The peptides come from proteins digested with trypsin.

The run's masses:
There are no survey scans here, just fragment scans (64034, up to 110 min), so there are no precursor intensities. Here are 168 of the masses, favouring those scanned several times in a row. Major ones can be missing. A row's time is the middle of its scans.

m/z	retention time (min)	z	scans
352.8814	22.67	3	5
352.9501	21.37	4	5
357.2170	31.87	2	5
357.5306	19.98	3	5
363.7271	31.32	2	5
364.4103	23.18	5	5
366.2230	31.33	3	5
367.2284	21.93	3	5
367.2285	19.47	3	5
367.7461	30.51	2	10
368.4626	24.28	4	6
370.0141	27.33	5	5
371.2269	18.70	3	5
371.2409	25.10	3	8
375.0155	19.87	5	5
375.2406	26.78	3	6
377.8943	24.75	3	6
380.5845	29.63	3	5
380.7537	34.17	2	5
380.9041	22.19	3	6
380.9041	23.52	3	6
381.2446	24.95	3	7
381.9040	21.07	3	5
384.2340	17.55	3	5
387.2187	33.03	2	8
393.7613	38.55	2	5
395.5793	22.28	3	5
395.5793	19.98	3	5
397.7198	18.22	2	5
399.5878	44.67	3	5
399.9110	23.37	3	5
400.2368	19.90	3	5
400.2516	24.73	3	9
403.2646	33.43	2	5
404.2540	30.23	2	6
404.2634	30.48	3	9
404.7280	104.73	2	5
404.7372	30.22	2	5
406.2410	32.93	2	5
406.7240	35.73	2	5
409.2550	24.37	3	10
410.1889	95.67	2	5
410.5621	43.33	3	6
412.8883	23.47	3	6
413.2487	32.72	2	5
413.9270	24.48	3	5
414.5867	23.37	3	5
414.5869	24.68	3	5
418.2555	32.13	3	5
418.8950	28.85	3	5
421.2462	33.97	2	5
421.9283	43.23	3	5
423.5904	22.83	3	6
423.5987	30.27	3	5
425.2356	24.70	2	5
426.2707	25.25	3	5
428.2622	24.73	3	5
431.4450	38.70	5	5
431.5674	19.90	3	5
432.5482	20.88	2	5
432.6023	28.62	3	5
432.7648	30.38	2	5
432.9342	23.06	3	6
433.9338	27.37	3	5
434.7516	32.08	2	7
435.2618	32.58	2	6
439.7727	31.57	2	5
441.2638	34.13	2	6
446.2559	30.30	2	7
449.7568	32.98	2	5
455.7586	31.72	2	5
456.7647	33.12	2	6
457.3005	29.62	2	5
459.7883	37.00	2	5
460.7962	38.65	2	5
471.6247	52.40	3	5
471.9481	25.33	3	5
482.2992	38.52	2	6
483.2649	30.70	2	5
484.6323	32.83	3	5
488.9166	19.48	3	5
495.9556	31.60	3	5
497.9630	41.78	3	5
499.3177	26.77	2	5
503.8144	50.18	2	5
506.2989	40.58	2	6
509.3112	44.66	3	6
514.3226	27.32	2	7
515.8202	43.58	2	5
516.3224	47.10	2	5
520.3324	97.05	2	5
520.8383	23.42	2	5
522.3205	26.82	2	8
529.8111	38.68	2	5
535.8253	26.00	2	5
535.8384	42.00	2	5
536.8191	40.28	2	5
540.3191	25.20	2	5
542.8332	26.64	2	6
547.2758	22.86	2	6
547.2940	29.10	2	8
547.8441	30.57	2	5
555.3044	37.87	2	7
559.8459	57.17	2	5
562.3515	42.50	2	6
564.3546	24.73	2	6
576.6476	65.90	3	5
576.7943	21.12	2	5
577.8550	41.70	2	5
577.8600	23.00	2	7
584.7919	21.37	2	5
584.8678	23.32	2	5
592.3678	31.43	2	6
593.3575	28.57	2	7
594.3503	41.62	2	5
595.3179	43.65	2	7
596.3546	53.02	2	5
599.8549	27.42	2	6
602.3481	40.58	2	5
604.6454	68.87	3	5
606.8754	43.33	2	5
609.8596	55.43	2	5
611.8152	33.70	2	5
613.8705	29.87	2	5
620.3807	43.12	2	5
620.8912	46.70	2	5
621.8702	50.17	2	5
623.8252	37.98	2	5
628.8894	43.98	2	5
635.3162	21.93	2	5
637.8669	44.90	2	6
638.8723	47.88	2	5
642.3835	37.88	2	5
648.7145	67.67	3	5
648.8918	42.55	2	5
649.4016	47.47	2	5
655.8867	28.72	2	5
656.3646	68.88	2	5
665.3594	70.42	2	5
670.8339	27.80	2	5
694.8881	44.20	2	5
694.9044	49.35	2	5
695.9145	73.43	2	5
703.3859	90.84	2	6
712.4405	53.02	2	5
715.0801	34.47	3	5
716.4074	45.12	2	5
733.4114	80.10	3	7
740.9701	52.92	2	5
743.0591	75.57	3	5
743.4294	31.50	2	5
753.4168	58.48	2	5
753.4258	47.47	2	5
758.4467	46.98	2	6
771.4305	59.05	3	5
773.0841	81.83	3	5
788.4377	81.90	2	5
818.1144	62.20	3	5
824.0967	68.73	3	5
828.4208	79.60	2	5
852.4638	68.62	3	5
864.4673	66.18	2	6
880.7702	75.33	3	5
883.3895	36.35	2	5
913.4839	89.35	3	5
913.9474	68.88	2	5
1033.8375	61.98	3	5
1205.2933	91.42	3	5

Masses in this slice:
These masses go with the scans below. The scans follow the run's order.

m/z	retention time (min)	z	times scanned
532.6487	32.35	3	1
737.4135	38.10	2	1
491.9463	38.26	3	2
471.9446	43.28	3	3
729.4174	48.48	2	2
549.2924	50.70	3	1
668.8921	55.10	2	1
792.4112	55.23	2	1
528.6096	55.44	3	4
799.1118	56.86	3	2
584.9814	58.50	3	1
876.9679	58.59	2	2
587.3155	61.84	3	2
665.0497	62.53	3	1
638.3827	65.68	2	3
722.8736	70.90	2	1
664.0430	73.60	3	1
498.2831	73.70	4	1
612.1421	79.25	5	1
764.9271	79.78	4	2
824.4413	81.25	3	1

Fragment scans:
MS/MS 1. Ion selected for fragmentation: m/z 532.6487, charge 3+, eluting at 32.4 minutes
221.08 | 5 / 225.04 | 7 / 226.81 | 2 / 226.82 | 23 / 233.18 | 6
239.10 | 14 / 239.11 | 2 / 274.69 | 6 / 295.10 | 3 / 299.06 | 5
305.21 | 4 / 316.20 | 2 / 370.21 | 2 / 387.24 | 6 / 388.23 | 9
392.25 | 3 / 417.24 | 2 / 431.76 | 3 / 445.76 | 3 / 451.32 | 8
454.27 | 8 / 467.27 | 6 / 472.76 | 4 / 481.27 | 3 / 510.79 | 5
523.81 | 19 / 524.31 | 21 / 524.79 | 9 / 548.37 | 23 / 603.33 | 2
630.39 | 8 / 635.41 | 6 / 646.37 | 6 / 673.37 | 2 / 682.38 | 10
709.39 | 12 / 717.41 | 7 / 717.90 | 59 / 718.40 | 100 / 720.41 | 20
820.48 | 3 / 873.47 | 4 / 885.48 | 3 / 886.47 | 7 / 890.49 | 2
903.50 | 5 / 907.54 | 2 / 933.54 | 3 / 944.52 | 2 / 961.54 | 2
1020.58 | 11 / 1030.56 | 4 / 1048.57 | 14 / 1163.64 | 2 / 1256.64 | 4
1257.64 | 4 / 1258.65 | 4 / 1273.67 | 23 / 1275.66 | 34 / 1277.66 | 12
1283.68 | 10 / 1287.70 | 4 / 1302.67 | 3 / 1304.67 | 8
Assignment: [TMTpro]-SRVENASPK[TMTpro]
Assignment confidence: almost certain
Annotated peaks: y2++ 274.69 | whole tag 305.21 | b1 392.25 | b5++ 445.76 | y1 451.32 | b6-NH3++ 472.76 | b6++ 481.27 | b7++ 524.79 | y2 548.37 | b3-NH3 630.39 | y3 635.41 | y5 820.48 | b5-NH3 873.47 | b5 890.49 | a6 933.54 | b6-NH3 944.52 | b6 961.54 | a7 1020.58 | b7-H2O 1030.56 | b7 1048.57

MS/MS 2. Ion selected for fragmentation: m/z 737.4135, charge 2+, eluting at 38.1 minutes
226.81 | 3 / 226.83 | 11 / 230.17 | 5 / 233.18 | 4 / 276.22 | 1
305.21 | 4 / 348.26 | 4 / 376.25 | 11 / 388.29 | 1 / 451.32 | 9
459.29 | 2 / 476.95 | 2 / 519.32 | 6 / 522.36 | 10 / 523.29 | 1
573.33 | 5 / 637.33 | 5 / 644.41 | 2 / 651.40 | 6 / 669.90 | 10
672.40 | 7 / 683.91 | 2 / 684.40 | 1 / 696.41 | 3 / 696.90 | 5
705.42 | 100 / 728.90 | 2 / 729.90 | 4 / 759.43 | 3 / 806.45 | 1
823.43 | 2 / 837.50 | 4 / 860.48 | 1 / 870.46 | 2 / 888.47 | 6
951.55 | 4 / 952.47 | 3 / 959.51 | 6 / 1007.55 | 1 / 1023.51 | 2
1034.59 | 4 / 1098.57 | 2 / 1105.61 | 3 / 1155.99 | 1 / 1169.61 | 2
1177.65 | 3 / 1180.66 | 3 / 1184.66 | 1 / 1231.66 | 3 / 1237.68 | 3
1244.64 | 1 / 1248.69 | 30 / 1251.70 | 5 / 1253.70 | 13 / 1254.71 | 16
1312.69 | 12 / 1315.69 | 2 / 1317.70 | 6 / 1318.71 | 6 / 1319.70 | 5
Assignment: [TMTpro]-AM[Oxidation]NVSEAK[TMTpro]
Assignment confidence: almost certain
Annotated peaks: whole tag 305.21 | a1 348.26 | b1 376.25 | y1 451.32 | b2-CH4SO 459.29 | y2 522.36 | b2 523.29 | b3-CH4SO 573.33 | b3 637.33 | y3 651.40 | b4-CH4SO 672.40 | prec-CH4SO++ 705.42 | prec-NH3++ 728.90 | b5-CH4SO 759.43 | b5 823.43 | y5 837.50 | b6-CH4SO 888.47 | y6 951.55 | b6 952.47 | b7-CH4SO 959.51 | b7 1023.51 | y7-CH4SO 1034.59 | y7 1098.57

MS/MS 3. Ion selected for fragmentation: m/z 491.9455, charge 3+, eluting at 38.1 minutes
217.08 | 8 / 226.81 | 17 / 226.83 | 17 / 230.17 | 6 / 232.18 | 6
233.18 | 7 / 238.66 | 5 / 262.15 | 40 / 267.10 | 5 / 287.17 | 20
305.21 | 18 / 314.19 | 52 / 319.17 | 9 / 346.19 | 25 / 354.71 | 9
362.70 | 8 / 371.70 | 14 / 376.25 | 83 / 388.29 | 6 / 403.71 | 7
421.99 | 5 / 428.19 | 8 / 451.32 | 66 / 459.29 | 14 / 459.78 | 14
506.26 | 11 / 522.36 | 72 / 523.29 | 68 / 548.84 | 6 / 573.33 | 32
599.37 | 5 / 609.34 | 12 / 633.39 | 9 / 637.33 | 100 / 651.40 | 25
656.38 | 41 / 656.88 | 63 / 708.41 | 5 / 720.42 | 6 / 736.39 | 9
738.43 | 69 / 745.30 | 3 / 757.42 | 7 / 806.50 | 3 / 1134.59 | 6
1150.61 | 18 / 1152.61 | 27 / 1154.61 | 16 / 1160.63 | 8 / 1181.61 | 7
Same neutral mass as scan 2, at another charge and at about the same time. Shared peaks include that scan's b1, b2, b3, y1, y2 and y3.
Assignment: [TMTpro]-AM[Oxidation]NVSEAK[TMTpro]
Assignment confidence: almost certain
Annotated peaks: int(SE) 217.08 | whole tag 305.21 | b1 376.25 | y1 451.32 | b2-CH4SO 459.29 | y2 522.36 | b2 523.29 | b3-CH4SO 573.33 | a3 609.34 | y3-H2O 633.39 | b3 637.33 | y3 651.40 | a4 708.41 | y4-H2O 720.42 | b4 736.39 | y4 738.43

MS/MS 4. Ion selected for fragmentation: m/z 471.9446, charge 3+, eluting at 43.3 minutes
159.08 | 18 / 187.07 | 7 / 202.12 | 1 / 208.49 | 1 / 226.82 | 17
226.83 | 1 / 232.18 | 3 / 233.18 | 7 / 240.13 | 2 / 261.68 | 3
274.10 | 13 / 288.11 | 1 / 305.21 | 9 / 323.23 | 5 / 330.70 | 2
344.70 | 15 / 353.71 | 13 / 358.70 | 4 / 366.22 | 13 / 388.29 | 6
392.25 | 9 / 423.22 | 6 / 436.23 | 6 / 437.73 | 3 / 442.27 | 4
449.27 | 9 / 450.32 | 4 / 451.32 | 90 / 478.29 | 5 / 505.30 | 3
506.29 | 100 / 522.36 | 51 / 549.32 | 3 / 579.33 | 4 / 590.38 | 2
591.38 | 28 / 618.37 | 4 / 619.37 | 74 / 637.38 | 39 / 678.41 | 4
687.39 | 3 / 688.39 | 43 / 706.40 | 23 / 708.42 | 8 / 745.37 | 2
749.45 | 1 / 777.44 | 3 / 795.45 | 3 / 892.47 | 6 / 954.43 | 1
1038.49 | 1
Assignment: [TMTpro]-SGGLSADAK[TMTpro]
Assignment confidence: almost certain
Annotated peaks: int(SA) 159.08 | int(AD) 187.07 | y2++ 261.68 | int(SAD) 274.10 | whole tag 305.21 | b1 392.25 | b2 449.27 | y1 451.32 | a3 478.29 | b3 506.29 | y2 522.36 | a4 591.38 | b4 619.37 | y3 637.38 | a5 678.41 | b5-H2O 688.39 | b5 706.40 | y4 708.42 | a6 749.45 | b6 777.44 | y5 795.45 | b7 892.47

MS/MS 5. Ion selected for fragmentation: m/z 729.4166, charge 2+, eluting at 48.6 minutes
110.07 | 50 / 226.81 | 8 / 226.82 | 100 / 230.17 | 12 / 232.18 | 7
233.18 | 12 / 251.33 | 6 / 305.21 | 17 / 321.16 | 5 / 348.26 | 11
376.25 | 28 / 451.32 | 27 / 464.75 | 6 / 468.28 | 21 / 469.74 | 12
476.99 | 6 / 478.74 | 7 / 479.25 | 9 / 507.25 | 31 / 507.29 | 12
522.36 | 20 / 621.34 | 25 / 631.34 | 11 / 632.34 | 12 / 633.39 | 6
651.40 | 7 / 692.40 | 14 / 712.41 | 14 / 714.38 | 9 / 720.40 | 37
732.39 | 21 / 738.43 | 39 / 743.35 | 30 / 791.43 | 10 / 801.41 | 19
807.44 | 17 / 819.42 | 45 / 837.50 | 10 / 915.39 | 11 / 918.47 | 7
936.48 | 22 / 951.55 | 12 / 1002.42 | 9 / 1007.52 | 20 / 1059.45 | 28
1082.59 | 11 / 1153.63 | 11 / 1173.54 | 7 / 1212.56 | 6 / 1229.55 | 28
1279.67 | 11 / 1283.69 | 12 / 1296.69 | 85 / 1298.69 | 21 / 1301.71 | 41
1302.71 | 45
Relative to scan 2, this peptide measures about 15.99 Da lighter. The peaks in common include scan 2's b1, y1, y2, y3, y5 and y6. Shifted by that mass: scan 2's b2 to 507.29, b3 to 621.34, b5 to 807.44, b6 to 936.48, b7 to 1007.52.
Assignment: [TMTpro]-AMNVSEAK[TMTpro]
Assignment confidence: almost certain
Annotated peaks: whole tag 305.21 | a1 348.26 | b1 376.25 | y1 451.32 | b2 507.29 | y2 522.36 | b3 621.34 | y3-H2O 633.39 | y3 651.40 | a4 692.40 | b4 720.40 | y4 738.43 | b5 807.44 | y5 837.50 | b6-H2O 918.47 | b6 936.48 | y6 951.55 | b7 1007.52 | y7 1082.59

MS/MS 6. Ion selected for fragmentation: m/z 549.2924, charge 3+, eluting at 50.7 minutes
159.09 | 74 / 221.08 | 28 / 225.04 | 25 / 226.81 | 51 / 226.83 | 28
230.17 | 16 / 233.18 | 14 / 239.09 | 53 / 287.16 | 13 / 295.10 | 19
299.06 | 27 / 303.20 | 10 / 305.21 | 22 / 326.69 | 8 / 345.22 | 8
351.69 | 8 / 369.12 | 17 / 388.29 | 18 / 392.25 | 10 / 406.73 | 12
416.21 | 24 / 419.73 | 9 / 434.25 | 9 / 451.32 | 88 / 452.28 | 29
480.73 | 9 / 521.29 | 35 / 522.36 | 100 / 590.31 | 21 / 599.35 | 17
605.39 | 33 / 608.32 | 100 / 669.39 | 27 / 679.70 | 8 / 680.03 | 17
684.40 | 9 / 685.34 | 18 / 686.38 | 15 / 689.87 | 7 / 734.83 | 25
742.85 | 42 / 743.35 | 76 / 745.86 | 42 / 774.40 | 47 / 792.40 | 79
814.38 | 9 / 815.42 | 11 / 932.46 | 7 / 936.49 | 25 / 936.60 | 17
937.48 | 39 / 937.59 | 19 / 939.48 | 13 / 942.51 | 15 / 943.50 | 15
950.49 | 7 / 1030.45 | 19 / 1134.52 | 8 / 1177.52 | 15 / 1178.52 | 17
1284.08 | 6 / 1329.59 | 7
Assignment: unassigned

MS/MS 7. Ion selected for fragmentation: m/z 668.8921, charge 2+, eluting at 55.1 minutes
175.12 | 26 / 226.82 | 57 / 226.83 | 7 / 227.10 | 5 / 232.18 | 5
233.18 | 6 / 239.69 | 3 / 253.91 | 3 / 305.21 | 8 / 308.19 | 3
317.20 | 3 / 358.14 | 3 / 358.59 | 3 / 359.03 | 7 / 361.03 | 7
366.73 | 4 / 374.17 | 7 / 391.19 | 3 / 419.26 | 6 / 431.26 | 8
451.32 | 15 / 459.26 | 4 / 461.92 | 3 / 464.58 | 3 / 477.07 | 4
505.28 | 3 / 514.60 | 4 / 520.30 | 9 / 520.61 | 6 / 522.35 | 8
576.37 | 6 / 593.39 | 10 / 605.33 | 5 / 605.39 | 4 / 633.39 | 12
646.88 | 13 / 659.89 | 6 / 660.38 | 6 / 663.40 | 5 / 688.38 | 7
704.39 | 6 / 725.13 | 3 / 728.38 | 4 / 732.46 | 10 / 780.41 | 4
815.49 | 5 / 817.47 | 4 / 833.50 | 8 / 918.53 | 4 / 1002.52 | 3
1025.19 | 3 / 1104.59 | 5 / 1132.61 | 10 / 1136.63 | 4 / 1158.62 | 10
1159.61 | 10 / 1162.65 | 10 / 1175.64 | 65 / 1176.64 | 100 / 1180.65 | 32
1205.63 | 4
Assignment: [TMTpro]-NTIVTITDR
Assignment confidence: almost certain
Annotated peaks: y1 175.12 | whole tag 305.21 | y3-NH3 374.17 | y3 391.19 | b1 419.26 | b2 520.30 | y5 605.33 | a3 605.39 | b3 633.39 | prec-H2O++ 659.89 | prec-NH3++ 660.38 | y6 704.39 | b4 732.46 | b5-H2O 815.49 | y7 817.47 | b5 833.50 | y8 918.53 | b8 1162.65

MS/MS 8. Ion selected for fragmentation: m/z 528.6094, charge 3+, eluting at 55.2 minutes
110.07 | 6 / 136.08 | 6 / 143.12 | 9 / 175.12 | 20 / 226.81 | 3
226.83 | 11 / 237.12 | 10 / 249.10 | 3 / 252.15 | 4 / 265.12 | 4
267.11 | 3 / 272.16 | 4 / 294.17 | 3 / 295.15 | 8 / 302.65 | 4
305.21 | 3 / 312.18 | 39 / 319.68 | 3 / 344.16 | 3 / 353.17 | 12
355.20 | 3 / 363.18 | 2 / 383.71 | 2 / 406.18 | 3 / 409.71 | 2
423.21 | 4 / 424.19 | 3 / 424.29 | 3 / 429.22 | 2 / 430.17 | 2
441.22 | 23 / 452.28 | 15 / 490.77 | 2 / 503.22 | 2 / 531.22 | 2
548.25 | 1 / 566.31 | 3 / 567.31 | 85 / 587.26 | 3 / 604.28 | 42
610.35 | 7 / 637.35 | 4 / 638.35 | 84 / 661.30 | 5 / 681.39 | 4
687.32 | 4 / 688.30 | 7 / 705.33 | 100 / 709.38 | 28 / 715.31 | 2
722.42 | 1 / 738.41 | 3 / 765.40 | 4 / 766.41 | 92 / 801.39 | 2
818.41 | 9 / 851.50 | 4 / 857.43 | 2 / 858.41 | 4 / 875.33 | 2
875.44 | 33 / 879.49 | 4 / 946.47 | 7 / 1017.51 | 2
Assignment: [TMTpro]-FDAAGITYEHR
Assignment confidence: almost certain
Annotated peaks: immonium H 110.07 | immonium Y 136.08 | y1 175.12 | int(TY-CO) 237.12 | int(EH-H2O) 249.10 | int(TY) 265.12 | int(EH) 267.11 | int(GIT) 272.16 | y2-H2O 294.17 | y2-NH3 295.15 | y4++ 302.65 | whole tag 305.21 | y2 312.18 | y5-H2O++ 344.16 | y5++ 353.17 | y6++ 409.71 | y3-H2O 423.21 | y3-NH3 424.19 | a1 424.29 | y7-H2O++ 429.22 | int(YEH) 430.17 | y3 441.22 | b1 452.28 | int(TYEH) 531.22 | b2 567.31 | y4-NH3 587.26 | y4 604.28 | a3 610.35 | b3 638.35 | a4 681.39 | y5-H2O 687.32 | y5-NH3 688.30 | y5 705.33 | b4 709.38 | a5 738.41 | b5 766.41 | y6-NH3 801.39 | y6 818.41 | a6 851.50 | y7-H2O 857.43 | y7-NH3 858.41 | y7 875.44 | b6 879.49 | y8 946.47 | y9 1017.51

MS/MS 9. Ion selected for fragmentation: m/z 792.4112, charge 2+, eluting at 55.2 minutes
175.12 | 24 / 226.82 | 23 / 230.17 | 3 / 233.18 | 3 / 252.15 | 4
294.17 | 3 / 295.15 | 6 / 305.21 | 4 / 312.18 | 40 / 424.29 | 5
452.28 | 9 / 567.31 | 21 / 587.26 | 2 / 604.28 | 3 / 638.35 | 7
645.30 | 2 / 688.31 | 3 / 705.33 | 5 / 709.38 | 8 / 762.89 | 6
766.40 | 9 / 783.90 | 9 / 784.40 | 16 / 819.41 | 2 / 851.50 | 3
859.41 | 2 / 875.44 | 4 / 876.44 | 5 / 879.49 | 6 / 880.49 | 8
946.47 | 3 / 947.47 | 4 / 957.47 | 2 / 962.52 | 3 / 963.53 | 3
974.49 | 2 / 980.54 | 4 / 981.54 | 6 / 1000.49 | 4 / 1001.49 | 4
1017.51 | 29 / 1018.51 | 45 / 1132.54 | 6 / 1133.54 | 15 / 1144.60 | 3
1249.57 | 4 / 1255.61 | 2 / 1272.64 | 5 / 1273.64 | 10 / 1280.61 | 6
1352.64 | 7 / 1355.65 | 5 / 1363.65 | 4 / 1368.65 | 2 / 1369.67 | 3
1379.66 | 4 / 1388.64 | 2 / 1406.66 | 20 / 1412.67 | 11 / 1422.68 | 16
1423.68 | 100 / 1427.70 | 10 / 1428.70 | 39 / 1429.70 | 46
The same neutral mass as scan 8, at another charge and at about the same time. The peaks in common include that scan's b6, y1, y2, y4, y5, y7, y8 and y9.
Assignment: [TMTpro]-FDAAGITYEHR
Assignment confidence: almost certain
Annotated peaks: y1 175.12 | y2-H2O 294.17 | y2-NH3 295.15 | whole tag 305.21 | y2 312.18 | a1 424.29 | b1 452.28 | b2 567.31 | y4-NH3 587.26 | y4 604.28 | b3 638.35 | y5-NH3 688.31 | y5 705.33 | b4 709.38 | b5 766.40 | a6 851.50 | y7 875.44 | b6 879.49 | y8 946.47 | b7-H2O 962.52 | b7-H2O 13C 963.53 | b7 980.54 | y9-NH3 1000.49 | y9-NH3 13C 1001.49 | y9 1017.51 | y10 1132.54 | b9 1272.64

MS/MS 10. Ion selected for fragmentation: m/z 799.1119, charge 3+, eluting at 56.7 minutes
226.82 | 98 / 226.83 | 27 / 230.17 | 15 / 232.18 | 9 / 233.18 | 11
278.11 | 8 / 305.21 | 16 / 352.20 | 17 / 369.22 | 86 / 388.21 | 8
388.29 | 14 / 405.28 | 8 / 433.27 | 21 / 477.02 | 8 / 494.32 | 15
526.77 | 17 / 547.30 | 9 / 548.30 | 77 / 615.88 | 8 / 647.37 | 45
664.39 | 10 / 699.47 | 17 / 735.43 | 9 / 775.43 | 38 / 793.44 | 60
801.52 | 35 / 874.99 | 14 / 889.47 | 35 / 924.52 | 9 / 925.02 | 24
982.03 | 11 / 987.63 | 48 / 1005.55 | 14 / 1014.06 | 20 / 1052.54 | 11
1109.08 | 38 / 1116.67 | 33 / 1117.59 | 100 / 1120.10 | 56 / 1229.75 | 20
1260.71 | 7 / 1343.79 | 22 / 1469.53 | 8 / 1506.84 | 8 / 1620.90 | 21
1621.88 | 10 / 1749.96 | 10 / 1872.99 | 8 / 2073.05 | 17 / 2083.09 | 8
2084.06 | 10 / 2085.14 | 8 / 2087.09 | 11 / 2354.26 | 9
Assignment: [TMTpro]-QDVQNYNLESVK[TMTpro]PPR
Assignment confidence: almost certain
Annotated peaks: int(NY) 278.11 | whole tag 305.21 | y3-NH3 352.20 | y3 369.22 | a1 405.28 | b1 433.27 | y6++ 494.32 | b2 548.30 | b3 647.37 | b4 775.43 | prec-NH3+++ 793.44 | y4 801.52 | y12++ 874.99 | b5 889.47 | y13++ 924.52 | y14++ 982.03 | y6 987.63 | b12-NH3++ 1005.55 | b12++ 1014.06 | b6 1052.54 | y7 1116.67 | y8 1229.75 | y9 1343.79 | y11 1620.90

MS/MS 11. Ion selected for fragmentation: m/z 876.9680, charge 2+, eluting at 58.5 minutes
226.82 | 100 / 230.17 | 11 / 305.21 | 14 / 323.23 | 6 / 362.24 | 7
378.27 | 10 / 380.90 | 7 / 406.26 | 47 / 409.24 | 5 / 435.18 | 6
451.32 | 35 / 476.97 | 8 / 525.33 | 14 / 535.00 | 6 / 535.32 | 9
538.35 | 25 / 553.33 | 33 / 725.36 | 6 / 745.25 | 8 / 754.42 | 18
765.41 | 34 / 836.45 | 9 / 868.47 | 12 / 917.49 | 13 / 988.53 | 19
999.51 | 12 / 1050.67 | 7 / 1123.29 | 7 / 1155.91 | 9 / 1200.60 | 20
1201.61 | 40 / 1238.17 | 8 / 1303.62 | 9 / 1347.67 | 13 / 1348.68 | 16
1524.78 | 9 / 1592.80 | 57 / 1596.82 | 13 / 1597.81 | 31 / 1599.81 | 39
Assignment: [TMTpro]-TFPDAYSESK[TMTpro]
Assignment confidence: almost certain
Annotated peaks: whole tag 305.21 | a1 378.27 | b1 406.26 | y1 451.32 | a2 525.33 | b2-H2O 535.32 | y2 538.35 | b2 553.33 | y4 754.42 | b4 765.41 | b5 836.45 | y5 917.49 | y6 988.53 | b6 999.51 | y8 1200.60 | y9 1347.67 | y9 13C 1348.68

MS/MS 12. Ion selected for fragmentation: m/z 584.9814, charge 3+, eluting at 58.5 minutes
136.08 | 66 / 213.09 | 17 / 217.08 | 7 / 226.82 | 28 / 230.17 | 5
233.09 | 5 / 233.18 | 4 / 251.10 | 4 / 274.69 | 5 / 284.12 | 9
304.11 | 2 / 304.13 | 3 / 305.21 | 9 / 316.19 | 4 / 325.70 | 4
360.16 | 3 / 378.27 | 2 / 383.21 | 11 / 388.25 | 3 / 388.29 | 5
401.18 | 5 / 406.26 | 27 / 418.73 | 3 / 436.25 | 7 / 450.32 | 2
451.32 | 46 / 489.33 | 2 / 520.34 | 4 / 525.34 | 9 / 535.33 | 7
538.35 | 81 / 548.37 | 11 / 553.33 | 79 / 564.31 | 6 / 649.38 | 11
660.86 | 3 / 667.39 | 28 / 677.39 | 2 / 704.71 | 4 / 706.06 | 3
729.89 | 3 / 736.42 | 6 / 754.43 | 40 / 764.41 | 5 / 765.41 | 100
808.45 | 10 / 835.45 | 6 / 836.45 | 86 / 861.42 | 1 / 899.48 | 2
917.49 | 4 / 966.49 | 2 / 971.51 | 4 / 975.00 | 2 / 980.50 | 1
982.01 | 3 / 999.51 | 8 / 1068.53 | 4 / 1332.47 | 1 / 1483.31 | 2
The same neutral mass as scan 11, in a different charge state and at about the same time. Shared peaks include that scan's b2, b4, b5, b6, y1, y2, y4 and y5.
Assignment: [TMTpro]-TFPDAYSESK[TMTpro]
Assignment confidence: almost certain
Annotated peaks: immonium Y 136.08 | int(PD) 213.09 | int(SE) 217.08 | int(YS-H2O) 233.09 | int(YS) 251.10 | int(PDA) 284.12 | int(SES) 304.11 | whole tag 305.21 | int(FPD) 360.16 | a1 378.27 | b1 406.26 | y1 451.32 | y2-H2O 520.34 | a2 525.34 | y2 538.35 | b2 553.33 | y3-H2O 649.38 | y3 667.39 | y4-H2O 736.42 | y4 754.43 | b4 765.41 | a5 808.45 | b5 836.45 | y5-H2O 899.48 | y5 917.49 | a6 971.51 | b6 999.51 | b7-H2O 1068.53

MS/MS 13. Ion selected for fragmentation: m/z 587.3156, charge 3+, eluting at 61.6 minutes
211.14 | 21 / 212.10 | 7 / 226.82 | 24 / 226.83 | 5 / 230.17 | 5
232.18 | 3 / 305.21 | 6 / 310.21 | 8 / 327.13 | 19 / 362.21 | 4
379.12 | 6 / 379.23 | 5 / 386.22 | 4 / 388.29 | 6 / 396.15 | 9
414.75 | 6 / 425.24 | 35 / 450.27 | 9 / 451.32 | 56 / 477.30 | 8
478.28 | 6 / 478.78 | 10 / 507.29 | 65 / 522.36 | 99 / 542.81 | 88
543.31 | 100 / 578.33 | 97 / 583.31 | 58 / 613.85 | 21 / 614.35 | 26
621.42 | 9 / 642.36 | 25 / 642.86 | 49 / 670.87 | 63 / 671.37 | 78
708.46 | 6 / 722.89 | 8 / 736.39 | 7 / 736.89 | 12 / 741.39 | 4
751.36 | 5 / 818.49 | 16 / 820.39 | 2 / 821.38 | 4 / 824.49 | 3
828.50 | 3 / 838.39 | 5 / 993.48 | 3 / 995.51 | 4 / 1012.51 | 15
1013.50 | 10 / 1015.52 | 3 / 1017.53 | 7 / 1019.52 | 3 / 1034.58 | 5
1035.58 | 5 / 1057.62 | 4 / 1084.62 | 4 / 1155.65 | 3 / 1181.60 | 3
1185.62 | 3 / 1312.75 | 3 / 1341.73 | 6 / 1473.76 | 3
Assignment: [Acetyl]-FTSVAQANAAVIEQIR
Assignment confidence: highly likely
Annotated peaks: y6++ 379.23 | y7++ 414.75 | y8++ 450.27 | y9++ 507.29 | y10++ 542.81 | y10++ 13C 543.31 | y12++ 642.36 | y7 828.50 | y10 1084.62

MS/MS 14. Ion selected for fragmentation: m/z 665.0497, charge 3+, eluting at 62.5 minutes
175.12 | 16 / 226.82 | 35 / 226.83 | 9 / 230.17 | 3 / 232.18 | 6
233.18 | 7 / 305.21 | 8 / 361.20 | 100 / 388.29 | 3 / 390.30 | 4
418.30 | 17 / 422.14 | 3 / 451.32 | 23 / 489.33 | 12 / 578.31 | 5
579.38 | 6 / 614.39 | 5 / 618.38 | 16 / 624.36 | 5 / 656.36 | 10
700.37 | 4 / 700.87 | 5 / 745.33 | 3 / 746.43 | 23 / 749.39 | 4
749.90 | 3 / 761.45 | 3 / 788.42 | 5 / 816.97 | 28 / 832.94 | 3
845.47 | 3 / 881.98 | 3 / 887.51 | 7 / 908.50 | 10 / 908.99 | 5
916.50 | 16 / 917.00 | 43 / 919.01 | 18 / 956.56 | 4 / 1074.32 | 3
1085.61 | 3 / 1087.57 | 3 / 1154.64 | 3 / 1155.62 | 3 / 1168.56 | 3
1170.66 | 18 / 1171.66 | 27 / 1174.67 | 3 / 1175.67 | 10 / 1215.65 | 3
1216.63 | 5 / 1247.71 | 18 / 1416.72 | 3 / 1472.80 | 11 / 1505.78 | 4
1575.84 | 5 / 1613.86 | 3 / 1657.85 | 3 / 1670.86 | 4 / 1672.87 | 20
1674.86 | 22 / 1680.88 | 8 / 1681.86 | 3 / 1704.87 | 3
Assignment: [TMTpro]-LAEQPIEK[TMTpro]DWR
Assignment confidence: almost certain
Annotated peaks: y1 175.12 | whole tag 305.21 | y2 361.20 | a1 390.30 | b1 418.30 | b2 489.33 | b3 618.38 | y7++ 624.36 | b4 746.43 | y10++ 788.42 | b9++ 816.97 | int(PIEK[TMTpro]D) 887.51 | b7 1085.61 | y7 1247.71 | y10 1575.84

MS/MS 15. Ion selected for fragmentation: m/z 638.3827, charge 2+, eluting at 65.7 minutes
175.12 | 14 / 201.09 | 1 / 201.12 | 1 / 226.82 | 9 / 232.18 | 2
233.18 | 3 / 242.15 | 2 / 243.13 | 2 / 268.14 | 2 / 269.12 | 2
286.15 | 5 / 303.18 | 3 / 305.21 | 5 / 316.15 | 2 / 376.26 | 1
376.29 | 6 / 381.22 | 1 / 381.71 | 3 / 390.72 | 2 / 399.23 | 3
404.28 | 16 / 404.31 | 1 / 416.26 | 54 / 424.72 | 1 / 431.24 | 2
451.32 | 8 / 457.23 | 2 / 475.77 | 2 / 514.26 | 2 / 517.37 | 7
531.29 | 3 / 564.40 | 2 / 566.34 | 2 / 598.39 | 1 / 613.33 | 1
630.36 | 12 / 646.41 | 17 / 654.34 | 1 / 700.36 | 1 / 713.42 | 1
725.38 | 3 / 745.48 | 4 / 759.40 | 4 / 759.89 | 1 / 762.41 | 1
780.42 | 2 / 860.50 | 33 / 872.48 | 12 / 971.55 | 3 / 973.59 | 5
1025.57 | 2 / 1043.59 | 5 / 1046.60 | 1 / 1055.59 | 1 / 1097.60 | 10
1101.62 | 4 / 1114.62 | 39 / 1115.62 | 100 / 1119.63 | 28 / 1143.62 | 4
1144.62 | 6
Assignment: [TMTpro]-VLEVDLQR
Assignment confidence: almost certain
Annotated peaks: y1 175.12 | int(LQ) 242.15 | int(LE) 243.13 | y2-NH3 286.15 | y2 303.18 | whole tag 305.21 | a1 376.29 | y3-NH3 399.23 | b1 404.28 | y3 416.26 | int(LEVD) 457.23 | y4-NH3 514.26 | b2 517.37 | y4 531.29 | y5-NH3 613.33 | y5 630.36 | b3 646.41 | b4 745.48 | y6 759.40 | b5 860.50 | y7 872.48 | b6 973.59

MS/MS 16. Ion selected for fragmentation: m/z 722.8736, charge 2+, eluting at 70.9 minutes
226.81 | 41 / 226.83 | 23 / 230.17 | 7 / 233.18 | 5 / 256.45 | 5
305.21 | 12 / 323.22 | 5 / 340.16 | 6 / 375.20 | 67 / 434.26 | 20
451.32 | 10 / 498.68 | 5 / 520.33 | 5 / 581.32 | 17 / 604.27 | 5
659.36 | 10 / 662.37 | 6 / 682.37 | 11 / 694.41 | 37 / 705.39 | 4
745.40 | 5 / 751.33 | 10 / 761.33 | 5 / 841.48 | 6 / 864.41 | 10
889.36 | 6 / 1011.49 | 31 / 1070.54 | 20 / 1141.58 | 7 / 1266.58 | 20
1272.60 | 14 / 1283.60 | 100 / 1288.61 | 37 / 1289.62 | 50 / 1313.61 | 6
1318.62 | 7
Assignment: [TMTpro]-EFLFGGDAER
Assignment confidence: almost certain
Annotated peaks: whole tag 305.21 | y3 375.20 | b1 434.26 | b2 581.32 | y6 604.27 | b3 694.41 | y7 751.33 | b4 841.48 | y8 864.41 | y9 1011.49 | b7 1070.54 | b8 1141.58

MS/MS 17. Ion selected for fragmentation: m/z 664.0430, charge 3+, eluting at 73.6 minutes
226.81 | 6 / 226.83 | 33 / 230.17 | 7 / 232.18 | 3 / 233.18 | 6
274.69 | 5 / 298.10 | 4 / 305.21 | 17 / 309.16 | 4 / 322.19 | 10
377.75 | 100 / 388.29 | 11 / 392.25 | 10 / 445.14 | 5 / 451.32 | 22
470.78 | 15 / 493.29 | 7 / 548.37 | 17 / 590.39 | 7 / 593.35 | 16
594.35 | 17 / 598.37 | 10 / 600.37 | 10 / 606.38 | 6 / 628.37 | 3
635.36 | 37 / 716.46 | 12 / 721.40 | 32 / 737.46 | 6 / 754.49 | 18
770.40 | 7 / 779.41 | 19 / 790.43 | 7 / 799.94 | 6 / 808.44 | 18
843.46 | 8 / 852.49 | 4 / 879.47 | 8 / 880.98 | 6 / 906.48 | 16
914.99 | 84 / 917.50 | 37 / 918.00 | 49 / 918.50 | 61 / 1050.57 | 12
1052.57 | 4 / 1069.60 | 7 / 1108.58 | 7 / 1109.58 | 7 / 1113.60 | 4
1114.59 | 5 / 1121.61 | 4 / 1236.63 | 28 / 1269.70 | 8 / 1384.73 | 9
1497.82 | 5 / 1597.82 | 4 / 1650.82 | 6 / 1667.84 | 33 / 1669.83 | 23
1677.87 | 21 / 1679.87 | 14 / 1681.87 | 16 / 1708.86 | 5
Assignment: [TMTpro]-STLDSLEADFRK[TMTpro]
Assignment confidence: almost certain
Annotated peaks: whole tag 305.21 | y3++ 377.75 | b1 392.25 | y1 451.32 | y5++ 470.78 | b2 493.29 | y2-NH3 590.39 | b3 606.38 | y8++ 635.36 | b4 721.40 | y3-NH3 737.46 | y3 754.49 | b11++ 770.40 | b5-H2O 790.43 | y11++ 799.94 | b5 808.44 | y4-NH3 852.49 | b7 1050.57 | y6-NH3 1052.57 | y6 1069.60 | b8 1121.61 | b9 1236.63 | y8 1269.70 | y9 1384.73 | y10 1497.82

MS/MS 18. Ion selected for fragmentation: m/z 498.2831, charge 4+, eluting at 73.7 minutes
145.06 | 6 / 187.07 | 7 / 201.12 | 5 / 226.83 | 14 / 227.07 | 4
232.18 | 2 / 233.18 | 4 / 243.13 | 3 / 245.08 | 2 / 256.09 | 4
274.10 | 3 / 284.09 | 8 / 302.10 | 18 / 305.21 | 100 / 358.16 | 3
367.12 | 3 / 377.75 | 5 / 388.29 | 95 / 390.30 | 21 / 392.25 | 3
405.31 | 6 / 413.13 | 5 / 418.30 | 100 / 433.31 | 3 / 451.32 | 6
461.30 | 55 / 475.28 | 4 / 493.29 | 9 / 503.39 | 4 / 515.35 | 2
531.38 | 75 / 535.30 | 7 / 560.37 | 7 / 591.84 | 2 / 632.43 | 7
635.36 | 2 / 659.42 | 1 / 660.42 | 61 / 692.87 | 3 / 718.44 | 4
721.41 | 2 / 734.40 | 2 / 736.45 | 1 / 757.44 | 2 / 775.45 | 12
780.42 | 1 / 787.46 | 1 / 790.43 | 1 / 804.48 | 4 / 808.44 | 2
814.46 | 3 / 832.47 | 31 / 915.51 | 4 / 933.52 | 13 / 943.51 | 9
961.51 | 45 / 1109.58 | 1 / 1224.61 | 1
Same neutral mass as scan 17, in a different charge state and at about the same time. Recurring here: that scan's b1, b2, b4, b5, y1, y3++ and y8++.
Assignment: [TMTpro]-STLDSLEADFRK[TMTpro]
Assignment confidence: highly likely
Annotated peaks: whole tag 305.21 | y3++ 377.75 | b1 392.25 | y1-H2O 433.31 | y1 451.32 | b2-H2O 475.28 | b2 493.29 | y6++ 535.30 | y7++ 591.84 | y8++ 635.36 | y9++ 692.87 | b4 721.41 | b5-H2O 790.43 | b5 808.44

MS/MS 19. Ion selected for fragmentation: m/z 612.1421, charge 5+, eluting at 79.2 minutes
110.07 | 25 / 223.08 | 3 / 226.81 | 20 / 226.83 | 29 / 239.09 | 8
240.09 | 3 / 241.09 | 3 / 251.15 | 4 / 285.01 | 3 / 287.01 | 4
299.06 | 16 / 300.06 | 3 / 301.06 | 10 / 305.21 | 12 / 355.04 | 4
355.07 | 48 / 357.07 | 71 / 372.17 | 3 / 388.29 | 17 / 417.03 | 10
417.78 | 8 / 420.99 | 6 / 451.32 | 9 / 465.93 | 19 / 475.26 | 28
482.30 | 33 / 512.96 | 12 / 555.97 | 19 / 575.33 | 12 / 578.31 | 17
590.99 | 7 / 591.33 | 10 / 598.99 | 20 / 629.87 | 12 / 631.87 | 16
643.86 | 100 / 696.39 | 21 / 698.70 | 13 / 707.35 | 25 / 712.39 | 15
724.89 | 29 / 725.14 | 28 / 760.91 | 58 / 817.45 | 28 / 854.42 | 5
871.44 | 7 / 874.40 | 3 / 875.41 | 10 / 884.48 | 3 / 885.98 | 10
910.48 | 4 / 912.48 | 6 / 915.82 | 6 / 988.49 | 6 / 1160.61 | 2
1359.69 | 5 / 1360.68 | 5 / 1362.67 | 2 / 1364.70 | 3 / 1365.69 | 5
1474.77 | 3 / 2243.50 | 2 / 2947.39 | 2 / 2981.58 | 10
Assignment: [TMTpro]-TGDEFK[TMTpro]HLEELADEINK[TMTpro]R
Assignment confidence: almost certain
Annotated peaks: immonium H 110.07 | int(HL) 251.15 | whole tag 305.21 | int(LEE) 372.17 | y4++ 417.78 | b7+++ 475.26 | y5++ 482.30 | b8+++ 512.96 | b9+++ 555.97 | y7++ 575.33 | b3 578.31 | y12+++ 590.99 | y12+++ 13C 591.33 | b10+++ 598.99 | y8++ 631.87 | b6++ 643.86 | y9++ 696.39 | b13+++ 698.70 | b4 707.35 | b7++ 712.39 | y10++ 760.91 | y11++ 817.45 | b5 854.42 | y17+++ 884.48 | y12++ 885.98

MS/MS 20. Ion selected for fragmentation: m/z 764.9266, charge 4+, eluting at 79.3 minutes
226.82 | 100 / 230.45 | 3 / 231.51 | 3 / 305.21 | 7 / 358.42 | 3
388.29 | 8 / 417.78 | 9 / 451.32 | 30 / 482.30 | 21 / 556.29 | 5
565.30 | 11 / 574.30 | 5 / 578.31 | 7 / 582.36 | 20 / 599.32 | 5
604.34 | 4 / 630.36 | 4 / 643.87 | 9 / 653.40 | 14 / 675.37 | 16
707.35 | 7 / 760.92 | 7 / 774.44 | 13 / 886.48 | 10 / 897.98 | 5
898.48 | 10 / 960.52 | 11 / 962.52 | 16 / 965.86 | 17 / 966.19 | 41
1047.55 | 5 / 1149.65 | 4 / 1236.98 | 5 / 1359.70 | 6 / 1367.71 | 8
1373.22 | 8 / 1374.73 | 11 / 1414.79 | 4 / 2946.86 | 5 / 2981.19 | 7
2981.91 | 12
Same neutral mass as scan 19, at another charge and at about the same time. The peaks in common include scan 19's b3, b4, b6++, y4++, y5++ and y10++.
Assignment: [TMTpro]-TGDEFK[TMTpro]HLEELADEINK[TMTpro]R
Assignment confidence: highly likely
Annotated peaks: whole tag 305.21 | y4++ 417.78 | y5++ 482.30 | b3 578.31 | b6++ 643.87 | b4 707.35 | y10++ 760.92 | b10++ 897.98 | b10++ 13C 898.48 | b13++ 1047.55 | y7 1149.65

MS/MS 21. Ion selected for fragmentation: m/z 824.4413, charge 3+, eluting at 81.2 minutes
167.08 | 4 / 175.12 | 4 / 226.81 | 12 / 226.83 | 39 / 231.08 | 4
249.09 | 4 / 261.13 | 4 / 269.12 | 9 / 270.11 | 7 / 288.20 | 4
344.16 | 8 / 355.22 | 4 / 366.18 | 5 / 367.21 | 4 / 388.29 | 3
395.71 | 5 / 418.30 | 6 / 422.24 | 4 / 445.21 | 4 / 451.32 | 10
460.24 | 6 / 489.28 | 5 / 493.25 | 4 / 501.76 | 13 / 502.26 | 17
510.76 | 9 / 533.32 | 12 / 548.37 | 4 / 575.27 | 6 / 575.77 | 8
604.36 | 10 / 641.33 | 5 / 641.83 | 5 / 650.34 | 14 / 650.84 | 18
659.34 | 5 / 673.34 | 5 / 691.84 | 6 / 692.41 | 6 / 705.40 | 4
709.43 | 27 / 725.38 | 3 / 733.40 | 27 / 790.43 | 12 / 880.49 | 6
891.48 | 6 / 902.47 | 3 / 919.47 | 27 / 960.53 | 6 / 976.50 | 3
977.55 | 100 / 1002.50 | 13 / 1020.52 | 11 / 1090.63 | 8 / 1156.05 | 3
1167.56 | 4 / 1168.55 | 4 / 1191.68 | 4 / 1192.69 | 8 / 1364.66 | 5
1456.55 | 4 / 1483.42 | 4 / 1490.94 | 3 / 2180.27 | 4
Assignment: [TMTpro]-LDAEGETM[Oxidation]LTIPGNPPNLLR
Assignment confidence: almost certain
Annotated peaks: y1 175.12 | int(TM[Oxidation]-H2O) 231.08 | int(TM[Oxidation]) 249.09 | int(M[Oxidation]L) 261.13 | int(PGN) 269.12 | y2 288.20 | y6++ 355.22 | int(PGNP) 366.18 | b1 418.30 | int(PPNL) 422.24 | y9++ 489.28 | b2 533.32 | b3 604.36 | y6-NH3 692.41 | a4 705.40 | y6 709.43 | b4 733.40 | b5 790.43 | y8 880.49 | a6 891.48 | b6 919.47 | y9-NH3 960.53 | y9 977.55 | b7-H2O 1002.50 | b7 1020.52 | y10 1090.63 | b8 1167.56 | y11 1191.68

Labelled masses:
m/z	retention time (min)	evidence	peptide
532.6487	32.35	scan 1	[TMTpro]-SRVENASPK[TMTpro]
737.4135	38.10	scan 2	[TMTpro]-AM[Oxidation]NVSEAK[TMTpro]
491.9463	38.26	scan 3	[TMTpro]-AM[Oxidation]NVSEAK[TMTpro]
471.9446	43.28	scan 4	[TMTpro]-SGGLSADAK[TMTpro]
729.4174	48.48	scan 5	[TMTpro]-AMNVSEAK[TMTpro]
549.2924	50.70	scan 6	no label
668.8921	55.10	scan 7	[TMTpro]-NTIVTITDR
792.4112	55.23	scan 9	[TMTpro]-FDAAGITYEHR
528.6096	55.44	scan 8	[TMTpro]-FDAAGITYEHR
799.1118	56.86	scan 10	[TMTpro]-QDVQNYNLESVK[TMTpro]PPR
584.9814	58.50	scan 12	[TMTpro]-TFPDAYSESK[TMTpro]
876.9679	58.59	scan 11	[TMTpro]-TFPDAYSESK[TMTpro]
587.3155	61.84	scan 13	[Acetyl]-FTSVAQANAAVIEQIR
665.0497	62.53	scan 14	[TMTpro]-LAEQPIEK[TMTpro]DWR
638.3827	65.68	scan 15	[TMTpro]-VLEVDLQR
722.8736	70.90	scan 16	[TMTpro]-EFLFGGDAER
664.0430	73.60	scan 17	[TMTpro]-STLDSLEADFRK[TMTpro]
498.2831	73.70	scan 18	[TMTpro]-STLDSLEADFRK[TMTpro]
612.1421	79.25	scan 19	[TMTpro]-TGDEFK[TMTpro]HLEELADEINK[TMTpro]R
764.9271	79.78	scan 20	[TMTpro]-TGDEFK[TMTpro]HLEELADEINK[TMTpro]R
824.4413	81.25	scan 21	[TMTpro]-LDAEGETM[Oxidation]LTIPGNPPNLLR